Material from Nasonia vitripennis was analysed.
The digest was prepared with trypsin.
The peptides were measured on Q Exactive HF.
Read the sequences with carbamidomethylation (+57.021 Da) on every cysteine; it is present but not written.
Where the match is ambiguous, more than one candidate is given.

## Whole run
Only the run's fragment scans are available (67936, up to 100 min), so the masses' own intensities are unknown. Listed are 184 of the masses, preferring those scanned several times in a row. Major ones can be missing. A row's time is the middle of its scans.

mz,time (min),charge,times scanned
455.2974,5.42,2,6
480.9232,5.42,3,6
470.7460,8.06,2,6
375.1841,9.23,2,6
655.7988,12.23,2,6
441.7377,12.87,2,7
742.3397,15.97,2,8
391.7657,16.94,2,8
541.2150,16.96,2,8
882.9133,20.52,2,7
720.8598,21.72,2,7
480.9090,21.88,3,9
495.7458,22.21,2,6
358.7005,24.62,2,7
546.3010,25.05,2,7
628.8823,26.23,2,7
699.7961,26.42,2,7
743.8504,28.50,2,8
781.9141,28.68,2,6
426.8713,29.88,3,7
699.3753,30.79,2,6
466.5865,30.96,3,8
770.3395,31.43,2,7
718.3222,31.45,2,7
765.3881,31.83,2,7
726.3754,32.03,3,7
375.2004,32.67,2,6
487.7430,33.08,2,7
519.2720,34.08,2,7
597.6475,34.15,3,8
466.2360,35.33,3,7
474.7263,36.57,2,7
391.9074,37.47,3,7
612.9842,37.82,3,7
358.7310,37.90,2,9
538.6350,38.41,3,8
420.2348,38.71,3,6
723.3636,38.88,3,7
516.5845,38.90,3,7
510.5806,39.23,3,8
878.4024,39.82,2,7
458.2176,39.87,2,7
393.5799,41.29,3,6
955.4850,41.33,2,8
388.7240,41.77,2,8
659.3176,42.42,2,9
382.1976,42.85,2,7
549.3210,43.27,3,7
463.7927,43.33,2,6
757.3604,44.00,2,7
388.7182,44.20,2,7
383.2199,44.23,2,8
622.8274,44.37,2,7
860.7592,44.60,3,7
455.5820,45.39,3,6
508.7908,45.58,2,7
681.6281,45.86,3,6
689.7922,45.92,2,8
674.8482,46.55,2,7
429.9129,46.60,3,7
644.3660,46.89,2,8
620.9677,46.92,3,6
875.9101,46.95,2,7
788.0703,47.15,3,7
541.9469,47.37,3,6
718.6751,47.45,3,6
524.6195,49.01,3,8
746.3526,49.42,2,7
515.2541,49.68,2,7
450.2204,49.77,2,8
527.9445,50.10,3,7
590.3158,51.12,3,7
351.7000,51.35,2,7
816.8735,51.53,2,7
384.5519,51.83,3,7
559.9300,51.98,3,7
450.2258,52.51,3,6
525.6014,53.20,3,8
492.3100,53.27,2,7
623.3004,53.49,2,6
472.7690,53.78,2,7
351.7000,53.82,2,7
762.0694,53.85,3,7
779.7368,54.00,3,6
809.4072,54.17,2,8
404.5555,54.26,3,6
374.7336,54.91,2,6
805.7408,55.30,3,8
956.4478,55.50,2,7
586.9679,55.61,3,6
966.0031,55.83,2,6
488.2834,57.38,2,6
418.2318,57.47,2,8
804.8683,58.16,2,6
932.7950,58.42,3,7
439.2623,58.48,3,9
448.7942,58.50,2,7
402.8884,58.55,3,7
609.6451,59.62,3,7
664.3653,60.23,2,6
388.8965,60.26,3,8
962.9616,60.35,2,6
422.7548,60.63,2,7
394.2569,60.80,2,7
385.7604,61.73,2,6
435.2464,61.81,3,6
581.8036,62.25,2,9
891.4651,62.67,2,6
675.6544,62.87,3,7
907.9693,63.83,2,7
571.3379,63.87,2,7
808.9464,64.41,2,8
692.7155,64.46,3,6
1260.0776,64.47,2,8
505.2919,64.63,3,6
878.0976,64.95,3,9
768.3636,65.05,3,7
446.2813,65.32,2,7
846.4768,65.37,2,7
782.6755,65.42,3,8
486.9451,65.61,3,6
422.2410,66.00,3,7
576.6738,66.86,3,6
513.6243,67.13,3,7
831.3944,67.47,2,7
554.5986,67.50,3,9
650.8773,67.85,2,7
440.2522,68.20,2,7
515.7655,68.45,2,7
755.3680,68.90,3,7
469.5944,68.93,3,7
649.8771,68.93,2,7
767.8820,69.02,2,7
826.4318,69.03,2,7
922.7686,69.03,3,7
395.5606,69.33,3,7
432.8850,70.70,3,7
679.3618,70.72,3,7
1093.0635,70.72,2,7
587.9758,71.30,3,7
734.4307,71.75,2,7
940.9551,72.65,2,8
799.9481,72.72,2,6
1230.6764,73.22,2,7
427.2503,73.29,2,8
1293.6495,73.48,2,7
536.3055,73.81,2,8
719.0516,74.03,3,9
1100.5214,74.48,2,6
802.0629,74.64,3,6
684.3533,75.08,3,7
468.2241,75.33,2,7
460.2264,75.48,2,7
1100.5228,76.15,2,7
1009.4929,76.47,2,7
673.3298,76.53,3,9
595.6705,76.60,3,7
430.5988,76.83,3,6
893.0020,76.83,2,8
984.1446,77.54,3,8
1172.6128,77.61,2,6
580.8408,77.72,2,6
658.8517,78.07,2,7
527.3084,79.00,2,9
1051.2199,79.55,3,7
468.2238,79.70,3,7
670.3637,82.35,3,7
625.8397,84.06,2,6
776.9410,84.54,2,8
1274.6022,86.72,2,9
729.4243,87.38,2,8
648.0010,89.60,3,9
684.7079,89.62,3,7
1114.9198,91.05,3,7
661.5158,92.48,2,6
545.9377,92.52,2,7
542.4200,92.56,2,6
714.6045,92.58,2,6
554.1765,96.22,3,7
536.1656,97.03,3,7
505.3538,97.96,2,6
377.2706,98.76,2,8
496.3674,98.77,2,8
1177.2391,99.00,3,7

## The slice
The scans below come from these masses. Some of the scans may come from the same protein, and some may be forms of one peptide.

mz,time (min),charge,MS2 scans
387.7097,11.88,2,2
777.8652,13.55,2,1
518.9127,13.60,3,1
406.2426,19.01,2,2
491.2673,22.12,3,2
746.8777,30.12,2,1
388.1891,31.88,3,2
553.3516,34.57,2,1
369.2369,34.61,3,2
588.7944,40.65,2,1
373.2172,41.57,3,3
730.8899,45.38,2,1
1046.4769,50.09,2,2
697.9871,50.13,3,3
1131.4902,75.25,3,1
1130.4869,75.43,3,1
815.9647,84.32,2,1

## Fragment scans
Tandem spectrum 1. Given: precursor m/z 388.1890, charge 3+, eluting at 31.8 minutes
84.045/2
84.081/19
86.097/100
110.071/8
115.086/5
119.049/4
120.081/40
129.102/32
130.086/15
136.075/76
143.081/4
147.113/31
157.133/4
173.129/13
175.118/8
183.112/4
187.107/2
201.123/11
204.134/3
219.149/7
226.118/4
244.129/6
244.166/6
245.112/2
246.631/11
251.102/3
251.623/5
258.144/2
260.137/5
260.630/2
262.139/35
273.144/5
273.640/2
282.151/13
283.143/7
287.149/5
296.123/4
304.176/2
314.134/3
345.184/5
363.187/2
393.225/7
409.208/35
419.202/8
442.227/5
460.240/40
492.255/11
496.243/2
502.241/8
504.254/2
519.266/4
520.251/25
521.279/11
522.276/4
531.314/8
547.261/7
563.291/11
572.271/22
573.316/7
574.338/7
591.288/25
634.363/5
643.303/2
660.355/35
Candidate: FRDTAYFDK - almost certain
From: non-specific serine/threonine protein kinase (A0A7M7T6N7)
What each peak is: 84.081 [K-NH3 immonium], 120.081 [F immonium], 129.102 [y1-H2O], 130.086 [y1-NH3], 136.075 [Y immonium], 147.113 [y1], 244.129 [y2-H2O], 245.112 [y2-NH3], 251.623 [b4-H2O++], 260.630 [b4++], 262.139 [y2], 287.149 [b2-NH3], 304.176 [b2], 409.208 [y3], 419.202 [b3], 492.255 [a4], 502.241 [b4-H2O], 520.251 [b4], 563.291 [a5], 572.271 [y4], 591.288 [b5], 643.303 [y5]

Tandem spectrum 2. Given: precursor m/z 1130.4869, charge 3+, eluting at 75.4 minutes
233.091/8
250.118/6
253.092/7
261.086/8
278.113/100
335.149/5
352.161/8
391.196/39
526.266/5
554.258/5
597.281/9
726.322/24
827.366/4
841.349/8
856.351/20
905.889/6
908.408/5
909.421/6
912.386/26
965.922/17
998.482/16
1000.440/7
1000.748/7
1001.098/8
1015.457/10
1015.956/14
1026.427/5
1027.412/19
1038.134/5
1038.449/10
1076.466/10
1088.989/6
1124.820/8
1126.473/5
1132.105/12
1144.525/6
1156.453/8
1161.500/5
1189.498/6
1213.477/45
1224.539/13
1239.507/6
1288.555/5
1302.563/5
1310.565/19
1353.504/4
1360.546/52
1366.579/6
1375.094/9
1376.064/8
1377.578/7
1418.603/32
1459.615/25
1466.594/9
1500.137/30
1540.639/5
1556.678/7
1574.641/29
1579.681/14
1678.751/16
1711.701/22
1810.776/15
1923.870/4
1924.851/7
Candidate: YNIYSEGDCHNLIVHDVFGEDADEYVCR - almost certain
From: non-specific serine/threonine protein kinase (A0A7M7T6N7)
What each peak is: 250.118 [a2], 253.092 [internal HD], 261.086 [b2-NH3], 278.113 [b2], 335.149 [y2], 352.161 [internal VHD], 391.196 [b3], 526.266 [a4], 554.258 [b4], 597.281 [y4], 726.322 [y5], 841.349 [y6], 856.351 [y14++], 905.889 [y15++], 908.408 [b15++], 912.386 [y7], 965.922 [b16++], 1015.457 [b17++], 1015.956 [b17++ isotope], 1027.412 [y8], 1088.989 [b18++], 1124.820 [parent-NH3+++], 1144.525 [y19++], 1156.453 [y9], 1213.477 [y10], 1224.539 [y20++], 1310.565 [y22++], 1353.504 [b11], 1360.546 [y11], 1366.579 [y23-NH3++], 1375.094 [y23++], 1418.603 [y24++], 1459.615 [y12], 1466.594 [b12], 1500.137 [y25++], 1556.678 [y26++], 1574.641 [y13], 1579.681 [b13], 1678.751 [b14], 1711.701 [y14], 1810.776 [y15], 1923.870 [y16]

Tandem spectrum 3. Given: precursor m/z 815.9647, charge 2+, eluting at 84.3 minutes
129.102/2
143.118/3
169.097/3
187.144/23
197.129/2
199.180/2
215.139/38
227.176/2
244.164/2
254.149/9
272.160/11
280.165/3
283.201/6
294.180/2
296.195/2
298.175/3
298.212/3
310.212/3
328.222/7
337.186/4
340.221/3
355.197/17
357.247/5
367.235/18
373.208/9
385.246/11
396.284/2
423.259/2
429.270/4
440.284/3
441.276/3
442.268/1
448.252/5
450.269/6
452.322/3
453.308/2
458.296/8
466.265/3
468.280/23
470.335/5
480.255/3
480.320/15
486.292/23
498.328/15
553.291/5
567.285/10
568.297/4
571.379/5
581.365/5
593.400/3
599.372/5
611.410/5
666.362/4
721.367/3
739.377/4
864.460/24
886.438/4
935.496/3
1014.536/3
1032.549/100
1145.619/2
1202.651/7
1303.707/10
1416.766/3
Candidate: TLITGIPAPTVSWFK - almost certain
From: non-specific serine/threonine protein kinase (A0A7M7T6N7)
What each peak is: 129.102 [y1-H2O], 169.097 [internal PA], 187.144 [a2], 197.129 [b2-H2O], 199.180 [internal LI-CO], 215.139 [b2], 227.176 [internal LI], 254.149 [internal ITG-H2O], 272.160 [internal ITG], 280.165 [internal PTV-H2O], 294.180 [y2], 298.175 [internal PTV], 310.212 [b3-H2O], 328.222 [b3], 385.246 [internal LITG], 429.270 [b4], 458.296 [a5], 466.265 [internal PAPTV], 468.280 [b5-H2O], 480.255 [y3], 486.292 [b5], 567.285 [y4], 571.379 [a6], 581.365 [b6-H2O], 599.372 [b6], 666.362 [y5], 864.460 [y7], 935.496 [y8], 1014.536 [y9-H2O], 1032.549 [y9], 1145.619 [y10], 1202.651 [y11], 1303.707 [y12]

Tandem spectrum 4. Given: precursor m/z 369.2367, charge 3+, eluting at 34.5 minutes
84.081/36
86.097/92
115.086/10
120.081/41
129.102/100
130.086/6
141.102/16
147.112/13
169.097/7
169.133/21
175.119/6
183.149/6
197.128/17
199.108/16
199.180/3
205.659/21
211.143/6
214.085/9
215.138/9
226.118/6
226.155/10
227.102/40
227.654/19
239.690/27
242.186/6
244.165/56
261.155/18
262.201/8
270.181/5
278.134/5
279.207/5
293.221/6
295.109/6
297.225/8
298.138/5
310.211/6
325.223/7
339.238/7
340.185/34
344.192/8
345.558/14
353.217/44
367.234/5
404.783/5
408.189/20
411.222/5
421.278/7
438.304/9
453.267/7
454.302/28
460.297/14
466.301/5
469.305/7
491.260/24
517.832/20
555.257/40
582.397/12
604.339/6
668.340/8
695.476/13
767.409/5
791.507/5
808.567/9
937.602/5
Candidate: APEIIKPLPK - almost certain
From: non-specific serine/threonine protein kinase (A0A7M7T6N7)
What each peak is: 84.081 [K-NH3 immonium], 86.097 [L/I immonium], 129.102 [y1-H2O], 130.086 [y1-NH3], 141.102 [a2], 147.112 [y1], 169.097 [b2], 226.155 [y2-H2O], 227.654 [y4++], 244.165 [y2], 298.138 [b3], 340.185 [internal PEI], 345.558 [y9+++], 404.783 [y7++], 411.222 [b4], 453.267 [internal PEII], 454.302 [y4], 460.297 [y8-H2O++], 469.305 [y8++], 517.832 [y9++], 582.397 [y5], 695.476 [y6], 808.567 [y7], 937.602 [y8]
Looks chimeric with: IKPVLFM[Oxidation]NK, 3+, precursor 369.22. Ions: 242.186 [b2], 261.155 [y2], 339.238 [b3], 408.189 [y3], 438.304 [b4], 555.257 [y4], 668.340 [y5], 767.409 [y6]

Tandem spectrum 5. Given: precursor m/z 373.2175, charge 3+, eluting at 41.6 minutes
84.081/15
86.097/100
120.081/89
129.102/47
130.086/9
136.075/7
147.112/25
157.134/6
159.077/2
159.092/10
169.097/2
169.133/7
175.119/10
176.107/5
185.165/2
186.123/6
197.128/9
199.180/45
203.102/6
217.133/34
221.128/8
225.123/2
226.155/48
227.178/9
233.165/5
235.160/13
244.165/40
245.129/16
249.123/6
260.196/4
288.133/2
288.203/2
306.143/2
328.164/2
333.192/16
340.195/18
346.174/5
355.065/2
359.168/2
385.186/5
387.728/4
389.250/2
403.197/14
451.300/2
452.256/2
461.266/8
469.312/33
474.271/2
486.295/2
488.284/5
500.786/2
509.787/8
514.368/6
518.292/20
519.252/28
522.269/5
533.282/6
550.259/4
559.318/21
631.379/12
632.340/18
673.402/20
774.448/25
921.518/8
Candidate: VPFTGFPKPK - almost certain
From: non-specific serine/threonine protein kinase (A0A7M7T6N7)
What each peak is: 84.081 [K-NH3 immonium], 120.081 [F immonium], 129.102 [y1-H2O], 130.086 [y1-NH3], 147.112 [y1], 169.133 [a2], 197.128 [b2], 226.155 [y2-H2O], 235.160 [y4++], 244.165 [y2], 288.133 [internal FTG-H2O], 306.143 [internal FTG], 328.164 [internal PFT-H2O], 340.195 [y9+++], 346.174 [internal PFT], 387.728 [y7++], 403.197 [internal PFTG], 451.300 [y4-H2O], 452.256 [y8-H2O++], 461.266 [y8++], 469.312 [y4], 500.786 [y9-H2O++], 509.787 [y9++], 559.318 [parent++], 673.402 [y6], 774.448 [y7], 921.518 [y8]

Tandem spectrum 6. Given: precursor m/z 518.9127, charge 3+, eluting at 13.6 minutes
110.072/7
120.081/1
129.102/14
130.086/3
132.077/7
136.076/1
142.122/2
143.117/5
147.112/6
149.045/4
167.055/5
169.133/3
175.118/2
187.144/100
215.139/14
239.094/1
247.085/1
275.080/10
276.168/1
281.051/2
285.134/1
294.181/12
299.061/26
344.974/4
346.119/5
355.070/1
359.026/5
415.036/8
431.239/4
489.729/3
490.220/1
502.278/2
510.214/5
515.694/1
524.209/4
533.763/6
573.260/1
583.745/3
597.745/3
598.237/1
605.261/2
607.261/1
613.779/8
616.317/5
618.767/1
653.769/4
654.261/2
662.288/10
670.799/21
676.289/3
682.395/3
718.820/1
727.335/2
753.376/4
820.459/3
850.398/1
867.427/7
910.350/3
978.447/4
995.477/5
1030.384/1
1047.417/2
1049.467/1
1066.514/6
Candidate: TLNCAQNHNAHFK - almost certain
From: non-specific serine/threonine protein kinase (A0A7M7T6N7)
What each peak is: 110.072 [H immonium], 120.081 [F immonium], 129.102 [y1-H2O], 130.086 [y1-NH3], 147.112 [y1], 187.144 [a2], 215.139 [b2], 247.085 [internal NC-CO], 275.080 [internal NC], 276.168 [y2-H2O], 285.134 [internal HF], 294.181 [y2], 346.119 [internal NCA], 431.239 [y3], 489.729 [y8-NH3++], 502.278 [y4], 533.763 [y9++], 605.261 [y10-NH3++], 613.779 [y10++], 616.317 [y5], 662.288 [y11-NH3++], 670.799 [y11++], 718.820 [y12-NH3++], 727.335 [y12++], 753.376 [y6], 850.398 [y7-NH3], 867.427 [y7], 978.447 [y8-NH3], 995.477 [y8], 1066.514 [y9]

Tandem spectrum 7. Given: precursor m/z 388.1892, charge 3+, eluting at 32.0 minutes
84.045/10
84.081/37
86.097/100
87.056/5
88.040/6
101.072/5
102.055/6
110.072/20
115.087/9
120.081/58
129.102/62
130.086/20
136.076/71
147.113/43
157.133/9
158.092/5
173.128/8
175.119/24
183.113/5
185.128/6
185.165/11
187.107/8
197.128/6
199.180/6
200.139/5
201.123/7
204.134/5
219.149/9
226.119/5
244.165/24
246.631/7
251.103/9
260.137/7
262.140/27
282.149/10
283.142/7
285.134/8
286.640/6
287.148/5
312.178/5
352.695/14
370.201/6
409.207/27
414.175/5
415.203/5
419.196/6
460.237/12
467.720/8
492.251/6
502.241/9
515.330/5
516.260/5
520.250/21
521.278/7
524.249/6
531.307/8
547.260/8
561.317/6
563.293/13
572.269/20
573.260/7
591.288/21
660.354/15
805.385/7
The same precursor as scan 1 and at about the same time. Shared peaks include scan 1's b4, b5, y1, y2, y3 and y4.
Candidate: FRDTAYFDK - almost certain
From: non-specific serine/threonine protein kinase (A0A7M7T6N7)
What each peak is: 84.081 [K-NH3 immonium], 88.040 [D immonium], 120.081 [F immonium], 129.102 [y1-H2O], 130.086 [y1-NH3], 136.076 [Y immonium], 147.113 [y1], 262.140 [y2], 286.640 [y4++], 287.148 [b2-NH3], 409.207 [y3], 502.241 [b4-H2O], 520.250 [b4], 563.293 [a5], 572.269 [y4], 591.288 [b5]

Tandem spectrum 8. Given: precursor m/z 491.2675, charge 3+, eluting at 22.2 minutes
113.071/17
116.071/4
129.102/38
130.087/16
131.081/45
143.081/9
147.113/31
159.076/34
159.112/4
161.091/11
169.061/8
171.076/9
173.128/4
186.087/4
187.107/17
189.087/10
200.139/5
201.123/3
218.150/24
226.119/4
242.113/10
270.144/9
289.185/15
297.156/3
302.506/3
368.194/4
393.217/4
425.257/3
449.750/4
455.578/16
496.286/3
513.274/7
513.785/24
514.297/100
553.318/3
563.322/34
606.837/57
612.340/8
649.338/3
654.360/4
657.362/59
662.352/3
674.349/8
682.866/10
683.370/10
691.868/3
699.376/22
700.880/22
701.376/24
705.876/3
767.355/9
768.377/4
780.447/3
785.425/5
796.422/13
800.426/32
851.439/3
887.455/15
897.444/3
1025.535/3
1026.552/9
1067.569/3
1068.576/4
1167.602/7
Candidate: ASTSVQIRDPQAAK - almost certain
From: non-specific serine/threonine protein kinase (A0A7M7T6N7)
What each peak is: 129.102 [y1-H2O], 130.087 [y1-NH3], 131.081 [a2], 143.081 [internal AA], 147.113 [y1], 159.076 [b2], 159.112 [internal SV-CO], 161.091 [internal ST-CO], 171.076 [internal ST-H2O], 187.107 [internal SV], 189.087 [internal ST], 200.139 [y2-H2O], 201.123 [y2-NH3], 218.150 [y2], 226.119 [internal PQ], 242.113 [b3-H2O], 289.185 [y3], 297.156 [internal PQA], 368.194 [internal PQAA], 393.217 [y7++], 513.274 [internal QIRD], 513.785 [y9++], 514.297 [y5], 563.322 [y10++], 606.837 [y11++], 657.362 [y12++], 691.868 [y13-H2O++], 700.880 [y13++], 701.376 [y13++ isotope], 785.425 [y7]

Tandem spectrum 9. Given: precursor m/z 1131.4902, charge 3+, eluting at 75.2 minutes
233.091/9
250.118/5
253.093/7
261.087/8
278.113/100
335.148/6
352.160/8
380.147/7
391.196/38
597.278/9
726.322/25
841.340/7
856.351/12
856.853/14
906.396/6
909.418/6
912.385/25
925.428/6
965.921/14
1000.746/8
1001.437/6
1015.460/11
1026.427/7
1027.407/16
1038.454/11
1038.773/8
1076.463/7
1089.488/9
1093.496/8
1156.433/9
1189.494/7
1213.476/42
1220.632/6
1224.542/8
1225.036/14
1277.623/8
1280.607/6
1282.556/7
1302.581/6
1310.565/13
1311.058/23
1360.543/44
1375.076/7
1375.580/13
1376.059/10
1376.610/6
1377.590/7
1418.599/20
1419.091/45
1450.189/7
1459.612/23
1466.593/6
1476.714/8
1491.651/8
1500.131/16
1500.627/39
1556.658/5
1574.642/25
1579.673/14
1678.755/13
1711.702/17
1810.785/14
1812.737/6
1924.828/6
Candidate: YNIYSEGDCHNLIVHDVFGEDADEYVCR via the M+3 peak - almost certain
From: non-specific serine/threonine protein kinase (A0A7M7T6N7)
What each peak is: 250.118 [a2], 253.093 [internal HD], 261.087 [b2-NH3], 278.113 [b2], 335.148 [y2], 352.160 [internal VHD], 380.147 [internal YSE], 391.196 [b3], 597.278 [y4], 726.322 [y5], 841.340 [y6], 856.351 [y14++], 856.853 [y14++ isotope], 912.385 [y7], 965.921 [b16++], 1015.460 [b17++], 1027.407 [y8], 1213.476 [y10], 1224.542 [y20++], 1225.036 [y20++ isotope], 1310.565 [y22++], 1311.058 [y22++ isotope], 1360.543 [y11], 1375.076 [y23++], 1375.580 [y23++ isotope], 1418.599 [y24++], 1419.091 [y24++ isotope], 1459.612 [y12], 1466.593 [b12], 1500.131 [y25++], 1500.627 [y25++ isotope], 1556.658 [y26++], 1574.642 [y13], 1579.673 [b13], 1678.755 [b14], 1711.702 [y14], 1810.785 [y15]

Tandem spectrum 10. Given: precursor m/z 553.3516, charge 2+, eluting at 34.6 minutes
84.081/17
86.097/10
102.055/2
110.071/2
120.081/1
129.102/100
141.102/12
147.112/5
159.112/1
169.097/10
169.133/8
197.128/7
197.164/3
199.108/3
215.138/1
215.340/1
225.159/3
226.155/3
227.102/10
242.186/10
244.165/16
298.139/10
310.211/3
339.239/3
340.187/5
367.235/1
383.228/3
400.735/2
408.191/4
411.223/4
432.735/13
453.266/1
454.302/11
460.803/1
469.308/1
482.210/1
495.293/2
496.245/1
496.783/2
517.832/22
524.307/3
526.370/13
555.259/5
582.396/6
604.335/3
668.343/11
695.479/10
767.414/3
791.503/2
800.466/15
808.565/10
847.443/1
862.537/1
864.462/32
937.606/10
Same neutral mass as scan 4, at another charge and at about the same time. Shared peaks include that scan's y2, y4, y5, y6, y7, y8, y8++ and y9++.
Candidate: APEIIKPLPK - almost certain
From: non-specific serine/threonine protein kinase (A0A7M7T6N7)
What each peak is: 84.081 [K-NH3 immonium], 86.097 [L/I immonium], 102.055 [E immonium], 129.102 [y1-H2O], 141.102 [a2], 147.112 [y1], 169.097 [b2], 226.155 [y2-H2O], 244.165 [y2], 298.139 [b3], 340.187 [internal PEI], 383.228 [a4], 411.223 [b4], 453.266 [internal PEII], 454.302 [y4], 469.308 [y8++], 517.832 [y9++], 524.307 [b5], 582.396 [y5], 695.479 [y6], 808.565 [y7], 862.537 [b8], 937.606 [y8]
Looks chimeric with: IKPVLFM[Oxidation]NK, 2+, precursor 553.33. Ions: 242.186 [b2], 339.239 [b3], 408.191 [y3], 555.259 [y4], 668.343 [y5], 767.414 [y6], 864.462 [y7]

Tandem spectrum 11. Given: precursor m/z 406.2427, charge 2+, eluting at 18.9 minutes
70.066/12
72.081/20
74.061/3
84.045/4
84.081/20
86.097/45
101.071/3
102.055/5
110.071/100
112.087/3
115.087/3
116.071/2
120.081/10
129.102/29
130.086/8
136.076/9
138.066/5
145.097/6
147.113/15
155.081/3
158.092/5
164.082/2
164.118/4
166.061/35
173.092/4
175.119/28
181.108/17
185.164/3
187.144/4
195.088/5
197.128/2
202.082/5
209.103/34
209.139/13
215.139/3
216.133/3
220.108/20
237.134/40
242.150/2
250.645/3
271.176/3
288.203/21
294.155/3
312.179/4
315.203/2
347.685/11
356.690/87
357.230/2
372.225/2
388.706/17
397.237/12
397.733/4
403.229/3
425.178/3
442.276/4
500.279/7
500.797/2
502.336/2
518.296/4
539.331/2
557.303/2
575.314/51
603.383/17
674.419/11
Candidate: HATLTIR - almost certain
From: non-specific serine/threonine protein kinase (A0A7M7T6N7)
What each peak is: 74.061 [T immonium], 86.097 [L/I immonium], 110.071 [H immonium], 112.087 [R-NH3 immonium], 158.092 [y1-NH3], 175.119 [y1], 181.108 [a2], 209.103 [b2], 271.176 [y2-NH3], 288.203 [y2], 372.225 [y3-NH3], 397.237 [parent-H2O++], 397.733 [parent-NH3++], 502.336 [y4], 603.383 [y5], 674.419 [y6]

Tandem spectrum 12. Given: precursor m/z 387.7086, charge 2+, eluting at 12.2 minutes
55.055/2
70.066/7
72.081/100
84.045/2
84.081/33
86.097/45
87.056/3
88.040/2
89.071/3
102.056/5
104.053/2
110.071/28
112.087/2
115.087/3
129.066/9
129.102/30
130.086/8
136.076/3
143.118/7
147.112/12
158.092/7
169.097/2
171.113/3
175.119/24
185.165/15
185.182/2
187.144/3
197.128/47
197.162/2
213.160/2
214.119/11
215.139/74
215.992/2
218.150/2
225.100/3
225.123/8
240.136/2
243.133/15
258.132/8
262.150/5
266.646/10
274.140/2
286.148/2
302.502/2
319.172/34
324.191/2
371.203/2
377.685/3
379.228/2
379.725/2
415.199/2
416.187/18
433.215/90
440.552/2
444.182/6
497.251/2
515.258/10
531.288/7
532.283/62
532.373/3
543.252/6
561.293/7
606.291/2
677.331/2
Candidate: EIVNGSR - almost certain
From: non-specific serine/threonine protein kinase (A0A7M7T6N7)
What each peak is: 72.081 [V immonium], 84.045 [E-H2O immonium], 86.097 [L/I immonium], 87.056 [N immonium], 102.056 [a1], 112.087 [R-NH3 immonium], 158.092 [y1-NH3], 175.119 [y1], 185.165 [internal IV-CO], 213.160 [internal IV], 214.119 [internal VN], 215.139 [a2], 225.123 [b2-H2O], 243.133 [b2], 258.132 [y5-NH3++], 262.150 [y2], 266.646 [y5++], 319.172 [y3], 324.191 [b3-H2O], 416.187 [y4-NH3], 433.215 [y4], 515.258 [y5-NH3], 532.283 [y5]

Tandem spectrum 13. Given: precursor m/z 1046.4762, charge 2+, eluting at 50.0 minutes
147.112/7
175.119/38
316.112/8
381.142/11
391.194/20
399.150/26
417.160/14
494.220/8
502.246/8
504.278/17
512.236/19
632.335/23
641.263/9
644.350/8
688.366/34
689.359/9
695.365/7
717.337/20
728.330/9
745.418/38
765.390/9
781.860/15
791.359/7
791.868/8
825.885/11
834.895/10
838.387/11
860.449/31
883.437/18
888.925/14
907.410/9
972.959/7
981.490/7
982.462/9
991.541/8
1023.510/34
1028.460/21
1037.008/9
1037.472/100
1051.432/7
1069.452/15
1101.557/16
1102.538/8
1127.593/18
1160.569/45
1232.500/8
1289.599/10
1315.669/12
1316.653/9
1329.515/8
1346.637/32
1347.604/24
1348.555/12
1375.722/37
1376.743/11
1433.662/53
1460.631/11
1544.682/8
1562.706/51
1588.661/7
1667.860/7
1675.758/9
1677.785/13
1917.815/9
Candidate: EGETIESGEHYDIQITDR - almost certain
From: non-specific serine/threonine protein kinase (A0A7M7T6N7)
What each peak is: 175.119 [y1], 316.112 [b3], 391.194 [y3], 399.150 [b4-H2O], 417.160 [b4], 504.278 [y4], 512.236 [b5-H2O], 632.335 [y5], 717.337 [y12++], 745.418 [y6], 781.860 [y13++], 838.387 [y14++], 860.449 [y7], 888.925 [y15++], 972.959 [y17-H2O++], 1023.510 [y8], 1037.472 [parent-H2O++], 1051.432 [b10-H2O], 1069.452 [b10], 1160.569 [y9], 1232.500 [b11], 1289.599 [y10], 1329.515 [b12-H2O], 1346.637 [y11], 1433.662 [y12], 1460.631 [b13], 1544.682 [y13-H2O], 1562.706 [y13], 1588.661 [b14], 1917.815 [b17]

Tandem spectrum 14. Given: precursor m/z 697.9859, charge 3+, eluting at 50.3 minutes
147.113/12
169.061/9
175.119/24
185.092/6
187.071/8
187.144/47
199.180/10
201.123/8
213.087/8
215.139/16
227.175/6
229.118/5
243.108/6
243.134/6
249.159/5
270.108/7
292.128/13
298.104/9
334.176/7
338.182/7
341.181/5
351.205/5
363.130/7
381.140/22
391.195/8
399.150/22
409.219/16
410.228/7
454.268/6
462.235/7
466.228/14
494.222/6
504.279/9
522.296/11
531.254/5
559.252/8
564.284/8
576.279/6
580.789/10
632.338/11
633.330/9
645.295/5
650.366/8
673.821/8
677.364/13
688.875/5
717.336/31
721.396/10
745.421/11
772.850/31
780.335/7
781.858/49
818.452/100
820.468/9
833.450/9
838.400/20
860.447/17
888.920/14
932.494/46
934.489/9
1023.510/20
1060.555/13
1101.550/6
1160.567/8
The same neutral mass as scan 13, in a different charge state and at about the same time. The peaks in common include scan 13's y6, y7, y8, y9, y12++, y13++, y14++ and y15++.
Candidate: EGETIESGEHYDIQITDR - almost certain
From: non-specific serine/threonine protein kinase (A0A7M7T6N7)
What each peak is: 169.061 [b2-H2O], 175.119 [y1], 187.071 [b2], 298.104 [b3-H2O], 391.195 [y3], 399.150 [b4-H2O], 504.279 [y4], 580.789 [y9++], 632.338 [y5], 673.821 [y11++], 717.336 [y12++], 745.421 [y6], 772.850 [y13-H2O++], 781.858 [y13++], 838.400 [y14++], 860.447 [y7], 888.920 [y15++], 1023.510 [y8], 1160.567 [y9]
Looks chimeric with: LGYQNPAQIAYR, 2+, precursor 697.37. Ions: 334.176 [b3], 338.182 [y2], 409.219 [y3], 462.235 [b4], 576.279 [b5], 650.366 [y5], 721.396 [y6], 818.452 [y7], 932.494 [y8], 1060.555 [y9]

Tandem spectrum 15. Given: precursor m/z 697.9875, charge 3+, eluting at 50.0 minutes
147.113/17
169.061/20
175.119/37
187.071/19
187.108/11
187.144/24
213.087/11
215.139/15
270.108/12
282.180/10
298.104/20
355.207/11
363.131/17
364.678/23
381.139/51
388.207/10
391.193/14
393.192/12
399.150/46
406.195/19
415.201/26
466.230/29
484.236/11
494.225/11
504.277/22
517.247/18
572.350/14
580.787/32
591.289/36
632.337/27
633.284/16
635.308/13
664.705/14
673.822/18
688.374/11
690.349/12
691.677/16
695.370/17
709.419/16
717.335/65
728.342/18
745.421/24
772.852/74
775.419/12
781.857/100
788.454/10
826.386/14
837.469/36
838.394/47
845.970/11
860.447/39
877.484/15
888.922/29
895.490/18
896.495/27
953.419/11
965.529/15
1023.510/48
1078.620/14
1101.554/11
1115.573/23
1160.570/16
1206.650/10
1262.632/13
The same neutral mass as scan 13, in a different charge state and at about the same time. The peaks in common include scan 13's y6, y7, y8, y9, y12++, y13++, y14++ and y15++.
Candidate: EGETIESGEHYDIQITDR - almost certain
From: non-specific serine/threonine protein kinase (A0A7M7T6N7)
What each peak is: 169.061 [b2-H2O], 175.119 [y1], 187.071 [b2], 187.144 [internal TI-CO], 215.139 [internal TI], 298.104 [b3-H2O], 391.193 [y3], 399.150 [b4-H2O], 504.277 [y4], 580.787 [y9++], 632.337 [y5], 673.822 [y11++], 717.335 [y12++], 745.421 [y6], 772.852 [y13-H2O++], 781.857 [y13++], 838.394 [y14++], 860.447 [y7], 888.922 [y15++], 1023.510 [y8], 1160.570 [y9]

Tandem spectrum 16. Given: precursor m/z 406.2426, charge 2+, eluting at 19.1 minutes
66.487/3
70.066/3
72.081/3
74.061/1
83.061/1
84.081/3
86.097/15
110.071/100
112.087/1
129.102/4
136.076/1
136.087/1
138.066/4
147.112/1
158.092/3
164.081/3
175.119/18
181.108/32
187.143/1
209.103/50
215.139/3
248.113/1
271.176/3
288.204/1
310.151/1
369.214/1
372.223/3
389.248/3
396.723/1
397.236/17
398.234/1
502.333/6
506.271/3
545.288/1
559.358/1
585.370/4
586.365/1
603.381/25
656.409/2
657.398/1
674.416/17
Same precursor as scan 11 and at about the same time. The peaks in common include scan 11's b2, y1, y2, y4, y5 and y6.
Candidate: HATLTIR - almost certain
From: non-specific serine/threonine protein kinase (A0A7M7T6N7)
What each peak is: 74.061 [T immonium], 86.097 [L/I immonium], 110.071 [H immonium], 112.087 [R-NH3 immonium], 158.092 [y1-NH3], 175.119 [y1], 181.108 [a2], 187.143 [internal TL-CO], 209.103 [b2], 215.139 [internal TL], 271.176 [y2-NH3], 288.204 [y2], 310.151 [b3], 372.223 [y3-NH3], 389.248 [y3], 397.236 [parent-H2O++], 502.333 [y4], 506.271 [b5-H2O], 585.370 [y5-H2O], 603.381 [y5], 656.409 [y6-H2O], 657.398 [y6-NH3], 674.416 [y6]

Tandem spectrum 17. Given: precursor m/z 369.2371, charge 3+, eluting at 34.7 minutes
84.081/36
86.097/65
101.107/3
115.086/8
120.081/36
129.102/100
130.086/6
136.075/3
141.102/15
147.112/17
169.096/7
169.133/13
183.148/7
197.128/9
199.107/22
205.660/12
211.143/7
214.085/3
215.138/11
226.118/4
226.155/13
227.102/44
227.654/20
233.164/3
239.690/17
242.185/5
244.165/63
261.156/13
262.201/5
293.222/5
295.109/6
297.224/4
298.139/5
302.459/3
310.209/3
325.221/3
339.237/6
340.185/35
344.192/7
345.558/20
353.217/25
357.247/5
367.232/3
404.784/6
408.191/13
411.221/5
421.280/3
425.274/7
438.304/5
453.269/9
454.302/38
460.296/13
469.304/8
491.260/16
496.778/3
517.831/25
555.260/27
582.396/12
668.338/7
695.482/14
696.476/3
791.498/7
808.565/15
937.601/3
Same neutral mass as scan 10, in a different charge state and at about the same time. Shared peaks include that scan's y2, y4, y5, y6, y7, y8, y8++ and y9++.
Candidate: APEIIKPLPK - almost certain
From: non-specific serine/threonine protein kinase (A0A7M7T6N7)
What each peak is: 84.081 [K-NH3 immonium], 86.097 [L/I immonium], 101.107 [K immonium], 129.102 [y1-H2O], 130.086 [y1-NH3], 141.102 [a2], 147.112 [y1], 169.096 [b2], 226.155 [y2-H2O], 227.654 [y4++], 244.165 [y2], 298.139 [b3], 340.185 [internal PEI], 345.558 [y9+++], 357.247 [y3], 404.784 [y7++], 411.221 [b4], 453.269 [internal PEII], 454.302 [y4], 460.296 [y8-H2O++], 469.304 [y8++], 517.831 [y9++], 582.396 [y5], 695.482 [y6], 808.565 [y7], 937.601 [y8]
Looks chimeric with: IKPVLFM[Oxidation]NK, 3+, precursor 369.22. Ions: 242.185 [b2], 261.156 [y2], 339.237 [b3], 408.191 [y3], 438.304 [b4], 555.260 [y4], 668.338 [y5]

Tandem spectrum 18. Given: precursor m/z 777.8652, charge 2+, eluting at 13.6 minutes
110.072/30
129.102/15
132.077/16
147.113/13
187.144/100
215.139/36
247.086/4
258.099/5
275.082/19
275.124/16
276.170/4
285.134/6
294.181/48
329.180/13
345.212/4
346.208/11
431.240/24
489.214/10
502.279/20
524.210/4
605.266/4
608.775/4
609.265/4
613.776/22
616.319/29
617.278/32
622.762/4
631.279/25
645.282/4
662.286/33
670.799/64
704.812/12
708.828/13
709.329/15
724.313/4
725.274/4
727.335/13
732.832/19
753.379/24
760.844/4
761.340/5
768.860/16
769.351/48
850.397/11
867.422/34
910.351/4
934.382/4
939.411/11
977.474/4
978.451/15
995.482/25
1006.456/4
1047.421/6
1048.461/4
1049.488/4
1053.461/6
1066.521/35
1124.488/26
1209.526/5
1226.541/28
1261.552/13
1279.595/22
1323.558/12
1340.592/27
The same neutral mass as scan 6, at another charge and at about the same time. Recurring here: that scan's y5, y6, y7, y8, y9, y10++, y11++ and y12++.
Candidate: TLNCAQNHNAHFK - almost certain
From: non-specific serine/threonine protein kinase (A0A7M7T6N7)
What each peak is: 110.072 [H immonium], 129.102 [y1-H2O], 147.113 [y1], 187.144 [a2], 215.139 [b2], 247.086 [internal NC-CO], 275.082 [internal NC], 276.170 [y2-H2O], 285.134 [internal HF], 294.181 [y2], 329.180 [b3], 431.240 [y3], 489.214 [b4], 502.279 [y4], 605.266 [y10-NH3++], 613.776 [y10++], 616.319 [y5], 622.762 [b11-NH3++], 631.279 [b11++], 662.286 [y11-NH3++], 670.799 [y11++], 704.812 [b12++], 727.335 [y12++], 753.379 [y6], 768.860 [parent-H2O++], 769.351 [parent-NH3++], 850.397 [y7-NH3], 867.422 [y7], 939.411 [b8], 978.451 [y8-NH3], 995.482 [y8], 1049.488 [y9-NH3], 1053.461 [b9], 1066.521 [y9], 1124.488 [b10], 1209.526 [y10-NH3], 1226.541 [y10], 1261.552 [b11], 1323.558 [y11-NH3], 1340.592 [y11]

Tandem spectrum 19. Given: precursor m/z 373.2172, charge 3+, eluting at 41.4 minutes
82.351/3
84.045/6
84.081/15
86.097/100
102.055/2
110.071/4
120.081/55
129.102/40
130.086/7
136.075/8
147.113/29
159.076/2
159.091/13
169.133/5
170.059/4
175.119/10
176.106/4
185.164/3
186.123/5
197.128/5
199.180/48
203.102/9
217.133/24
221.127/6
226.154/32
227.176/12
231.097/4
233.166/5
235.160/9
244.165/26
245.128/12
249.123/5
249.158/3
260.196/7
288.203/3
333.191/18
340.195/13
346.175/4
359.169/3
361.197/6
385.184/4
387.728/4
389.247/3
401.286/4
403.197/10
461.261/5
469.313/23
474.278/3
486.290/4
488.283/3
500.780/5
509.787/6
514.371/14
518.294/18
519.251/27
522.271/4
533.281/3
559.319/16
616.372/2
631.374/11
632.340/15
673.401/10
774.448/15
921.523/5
The same precursor as scan 5 and at about the same time. Shared peaks include that scan's y4++, y6, y7, y7++, y8, y8++, y9++ and y9+++.
Candidate: VPFTGFPKPK - almost certain
From: non-specific serine/threonine protein kinase (A0A7M7T6N7)
What each peak is: 84.081 [K-NH3 immonium], 120.081 [F immonium], 129.102 [y1-H2O], 130.086 [y1-NH3], 147.113 [y1], 169.133 [a2], 197.128 [b2], 226.154 [y2-H2O], 235.160 [y4++], 244.165 [y2], 340.195 [y9+++], 346.175 [internal PFT], 387.728 [y7++], 403.197 [internal PFTG], 461.261 [y8++], 469.313 [y4], 500.780 [y9-H2O++], 509.787 [y9++], 559.319 [parent++], 673.401 [y6], 774.448 [y7], 921.523 [y8]

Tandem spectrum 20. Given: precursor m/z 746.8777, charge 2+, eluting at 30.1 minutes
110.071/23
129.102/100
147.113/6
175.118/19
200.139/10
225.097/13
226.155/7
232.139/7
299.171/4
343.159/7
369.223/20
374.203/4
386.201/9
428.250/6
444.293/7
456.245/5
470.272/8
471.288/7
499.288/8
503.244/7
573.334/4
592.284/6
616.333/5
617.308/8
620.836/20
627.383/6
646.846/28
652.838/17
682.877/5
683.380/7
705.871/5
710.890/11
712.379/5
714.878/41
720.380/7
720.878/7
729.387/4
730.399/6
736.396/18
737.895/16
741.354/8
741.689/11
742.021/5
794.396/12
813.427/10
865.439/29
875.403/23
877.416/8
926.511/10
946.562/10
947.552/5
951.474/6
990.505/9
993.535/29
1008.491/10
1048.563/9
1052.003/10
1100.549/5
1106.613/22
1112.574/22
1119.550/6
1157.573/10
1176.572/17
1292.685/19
Candidate: STKGELM[Oxidation]IM[Oxidation]TPPR - almost certain
From: non-specific serine/threonine protein kinase (A0A7M7T6N7)
What each peak is: 175.118 [y1], 299.171 [b3-H2O], 369.223 [y3], 374.203 [b4], 470.272 [y4], 503.244 [b5], 616.333 [b6], 617.308 [y5], 620.836 [y11-CH4SO++], 652.838 [y11++], 712.379 [y6-H2O], 714.878 [parent-CH4SO++], 730.399 [y6], 813.427 [y7-CH4SO], 877.416 [y7], 926.511 [y8-CH4SO], 990.505 [y8], 1112.574 [y10-CH4SO], 1119.550 [y9], 1176.572 [y10]

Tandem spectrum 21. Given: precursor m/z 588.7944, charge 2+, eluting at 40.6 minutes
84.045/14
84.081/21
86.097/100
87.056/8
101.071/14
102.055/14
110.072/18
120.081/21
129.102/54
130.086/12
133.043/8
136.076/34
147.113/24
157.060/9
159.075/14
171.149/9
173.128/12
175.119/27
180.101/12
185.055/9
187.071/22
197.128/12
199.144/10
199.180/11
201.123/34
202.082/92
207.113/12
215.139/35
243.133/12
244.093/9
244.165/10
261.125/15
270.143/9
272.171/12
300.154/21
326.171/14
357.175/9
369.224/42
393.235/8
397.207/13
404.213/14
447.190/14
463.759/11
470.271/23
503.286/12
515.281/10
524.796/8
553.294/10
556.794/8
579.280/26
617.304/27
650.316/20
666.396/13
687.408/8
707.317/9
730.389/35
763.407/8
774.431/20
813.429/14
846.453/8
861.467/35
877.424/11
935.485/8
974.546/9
Compared with scan 20, the neutral mass is about 316.17 Da lighter. The peaks in common include scan 20's y1, y3, y4, y5, y6 and y7. Shifted by that mass: that scan's b5 to 187.071 (b2 here).
Candidate: GELM[Oxidation]IM[Oxidation]TPPR - highly likely
From: non-specific serine/threonine protein kinase (A0A7M7T6N7)
What each peak is: 84.045 [E-H2O immonium], 86.097 [L/I immonium], 102.055 [E immonium], 159.075 [a2], 175.119 [y1], 187.071 [b2], 272.171 [y2], 300.154 [b3], 369.224 [y3], 447.190 [b4], 470.271 [y4], 556.794 [parent-CH4SO++], 617.304 [y5], 666.396 [y6-CH4SO], 730.389 [y6], 813.429 [y7-CH4SO], 877.424 [y7]
Looks chimeric with: SNISSAIVAADK, 2+, precursor 588.32. Ions: 147.113 [y1], 202.082 [b2], 404.213 [y4], 774.431 [y8], 861.467 [y9], 974.546 [y10]

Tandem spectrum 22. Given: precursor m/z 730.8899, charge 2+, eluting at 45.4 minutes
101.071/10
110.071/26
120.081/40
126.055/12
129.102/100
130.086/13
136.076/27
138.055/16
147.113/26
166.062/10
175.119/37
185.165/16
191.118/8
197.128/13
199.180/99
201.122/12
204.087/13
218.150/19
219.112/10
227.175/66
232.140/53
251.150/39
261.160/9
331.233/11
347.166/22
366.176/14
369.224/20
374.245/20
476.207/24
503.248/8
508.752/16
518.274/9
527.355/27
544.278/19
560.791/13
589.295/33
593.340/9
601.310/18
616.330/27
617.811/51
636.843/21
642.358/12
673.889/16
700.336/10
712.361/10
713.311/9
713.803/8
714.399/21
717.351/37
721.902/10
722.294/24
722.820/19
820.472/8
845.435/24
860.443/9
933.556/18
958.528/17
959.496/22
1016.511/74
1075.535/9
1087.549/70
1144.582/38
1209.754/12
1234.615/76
Compared with scan 20, the neutral mass is about 31.98 Da lighter. The peaks in common include that scan's b5, b6, y1 and y3. Moved by the same mass, divided by the ion's charge: scan 20's y7 to 845.435, y8 to 958.528, y10 to 1144.582, y11++ to 636.843.
Candidate: STKGELMIMTPPR - highly likely
From: non-specific serine/threonine protein kinase (A0A7M7T6N7)
What each peak is: 175.119 [y1], 369.224 [y3], 503.248 [b5], 544.278 [y9++], 601.310 [y5], 616.330 [b6], 636.843 [y11++], 714.399 [y6], 845.435 [y7], 860.443 [b8], 958.528 [y8], 1087.549 [y9], 1144.582 [y10]

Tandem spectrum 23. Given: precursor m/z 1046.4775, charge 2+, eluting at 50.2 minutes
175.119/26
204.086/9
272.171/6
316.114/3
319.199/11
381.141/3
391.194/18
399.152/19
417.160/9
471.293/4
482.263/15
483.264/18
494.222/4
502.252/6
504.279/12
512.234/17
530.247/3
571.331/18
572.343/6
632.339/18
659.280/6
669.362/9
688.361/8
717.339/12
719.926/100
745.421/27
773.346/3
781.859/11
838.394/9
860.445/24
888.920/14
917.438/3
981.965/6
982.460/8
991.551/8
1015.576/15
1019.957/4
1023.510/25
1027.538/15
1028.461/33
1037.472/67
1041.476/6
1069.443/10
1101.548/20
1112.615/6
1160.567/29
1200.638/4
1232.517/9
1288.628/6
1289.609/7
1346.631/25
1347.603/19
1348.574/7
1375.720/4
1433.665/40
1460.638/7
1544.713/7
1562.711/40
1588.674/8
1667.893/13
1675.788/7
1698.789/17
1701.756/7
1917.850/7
The same neutral mass as scan 15, at another charge and at about the same time. The peaks in common include scan 15's y6, y7, y8, y9, y12++, y13++, y14++ and y15++.
Candidate: EGETIESGEHYDIQITDR - almost certain
From: non-specific serine/threonine protein kinase (A0A7M7T6N7)
What each peak is: 175.119 [y1], 316.114 [b3], 391.194 [y3], 399.152 [b4-H2O], 417.160 [b4], 502.252 [a5], 504.279 [y4], 512.234 [b5-H2O], 530.247 [b5], 632.339 [y5], 659.280 [b6], 717.339 [y12++], 745.421 [y6], 773.346 [y13-NH3++], 781.859 [y13++], 838.394 [y14++], 860.445 [y7], 888.920 [y15++], 981.965 [y17++], 982.460 [y17++ isotope], 1023.510 [y8], 1037.472 [parent-H2O++], 1069.443 [b10], 1160.567 [y9], 1232.517 [b11], 1289.609 [y10], 1346.631 [y11], 1433.665 [y12], 1460.638 [b13], 1544.713 [y13-H2O], 1562.711 [y13], 1588.674 [b14], 1675.788 [y14], 1701.756 [b15], 1917.850 [b17]

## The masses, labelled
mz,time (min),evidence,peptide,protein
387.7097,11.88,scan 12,EIVNGSR,non-specific serine/threonine protein kinase (A0A7M7T6N7)
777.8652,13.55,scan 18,TLNCAQNHNAHFK,non-specific serine/threonine protein kinase (A0A7M7T6N7)
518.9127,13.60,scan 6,TLNCAQNHNAHFK,non-specific serine/threonine protein kinase (A0A7M7T6N7)
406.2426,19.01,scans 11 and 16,HATLTIR,non-specific serine/threonine protein kinase (A0A7M7T6N7)
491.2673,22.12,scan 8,ASTSVQIRDPQAAK,non-specific serine/threonine protein kinase (A0A7M7T6N7)
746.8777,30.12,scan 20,STKGELM[Oxidation]IM[Oxidation]TPPR,non-specific serine/threonine protein kinase (A0A7M7T6N7)
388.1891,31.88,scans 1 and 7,FRDTAYFDK,non-specific serine/threonine protein kinase (A0A7M7T6N7)
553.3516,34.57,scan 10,APEIIKPLPK,non-specific serine/threonine protein kinase (A0A7M7T6N7)
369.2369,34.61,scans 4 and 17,APEIIKPLPK,non-specific serine/threonine protein kinase (A0A7M7T6N7)
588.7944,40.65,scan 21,GELM[Oxidation]IM[Oxidation]TPPR,non-specific serine/threonine protein kinase (A0A7M7T6N7)
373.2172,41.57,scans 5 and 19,VPFTGFPKPK,non-specific serine/threonine protein kinase (A0A7M7T6N7)
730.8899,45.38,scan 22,STKGELMIMTPPR,non-specific serine/threonine protein kinase (A0A7M7T6N7)
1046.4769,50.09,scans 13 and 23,EGETIESGEHYDIQITDR,non-specific serine/threonine protein kinase (A0A7M7T6N7)
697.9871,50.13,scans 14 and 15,EGETIESGEHYDIQITDR,non-specific serine/threonine protein kinase (A0A7M7T6N7)
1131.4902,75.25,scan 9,YNIYSEGDCHNLIVHDVFGEDADEYVCR via the M+3 peak,non-specific serine/threonine protein kinase (A0A7M7T6N7)
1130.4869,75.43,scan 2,YNIYSEGDCHNLIVHDVFGEDADEYVCR,non-specific serine/threonine protein kinase (A0A7M7T6N7)
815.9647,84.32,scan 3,TLITGIPAPTVSWFK,non-specific serine/threonine protein kinase (A0A7M7T6N7)

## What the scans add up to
- Scans 1, 2, 3, 4, 5, 6, 7, 8, 9, 10, 11, 12, 13, 14, 15, 16, 17, 18, 19, 20, 21, 22 and 23: 12 peptides of non-specific serine/threonine protein kinase (A0A7M7T6N7). These scans cover residues 8094-8145, 8149-8183, 8192-8204, 8211-8219, 8227-8236 and 8242-8266 of its 9453 residues.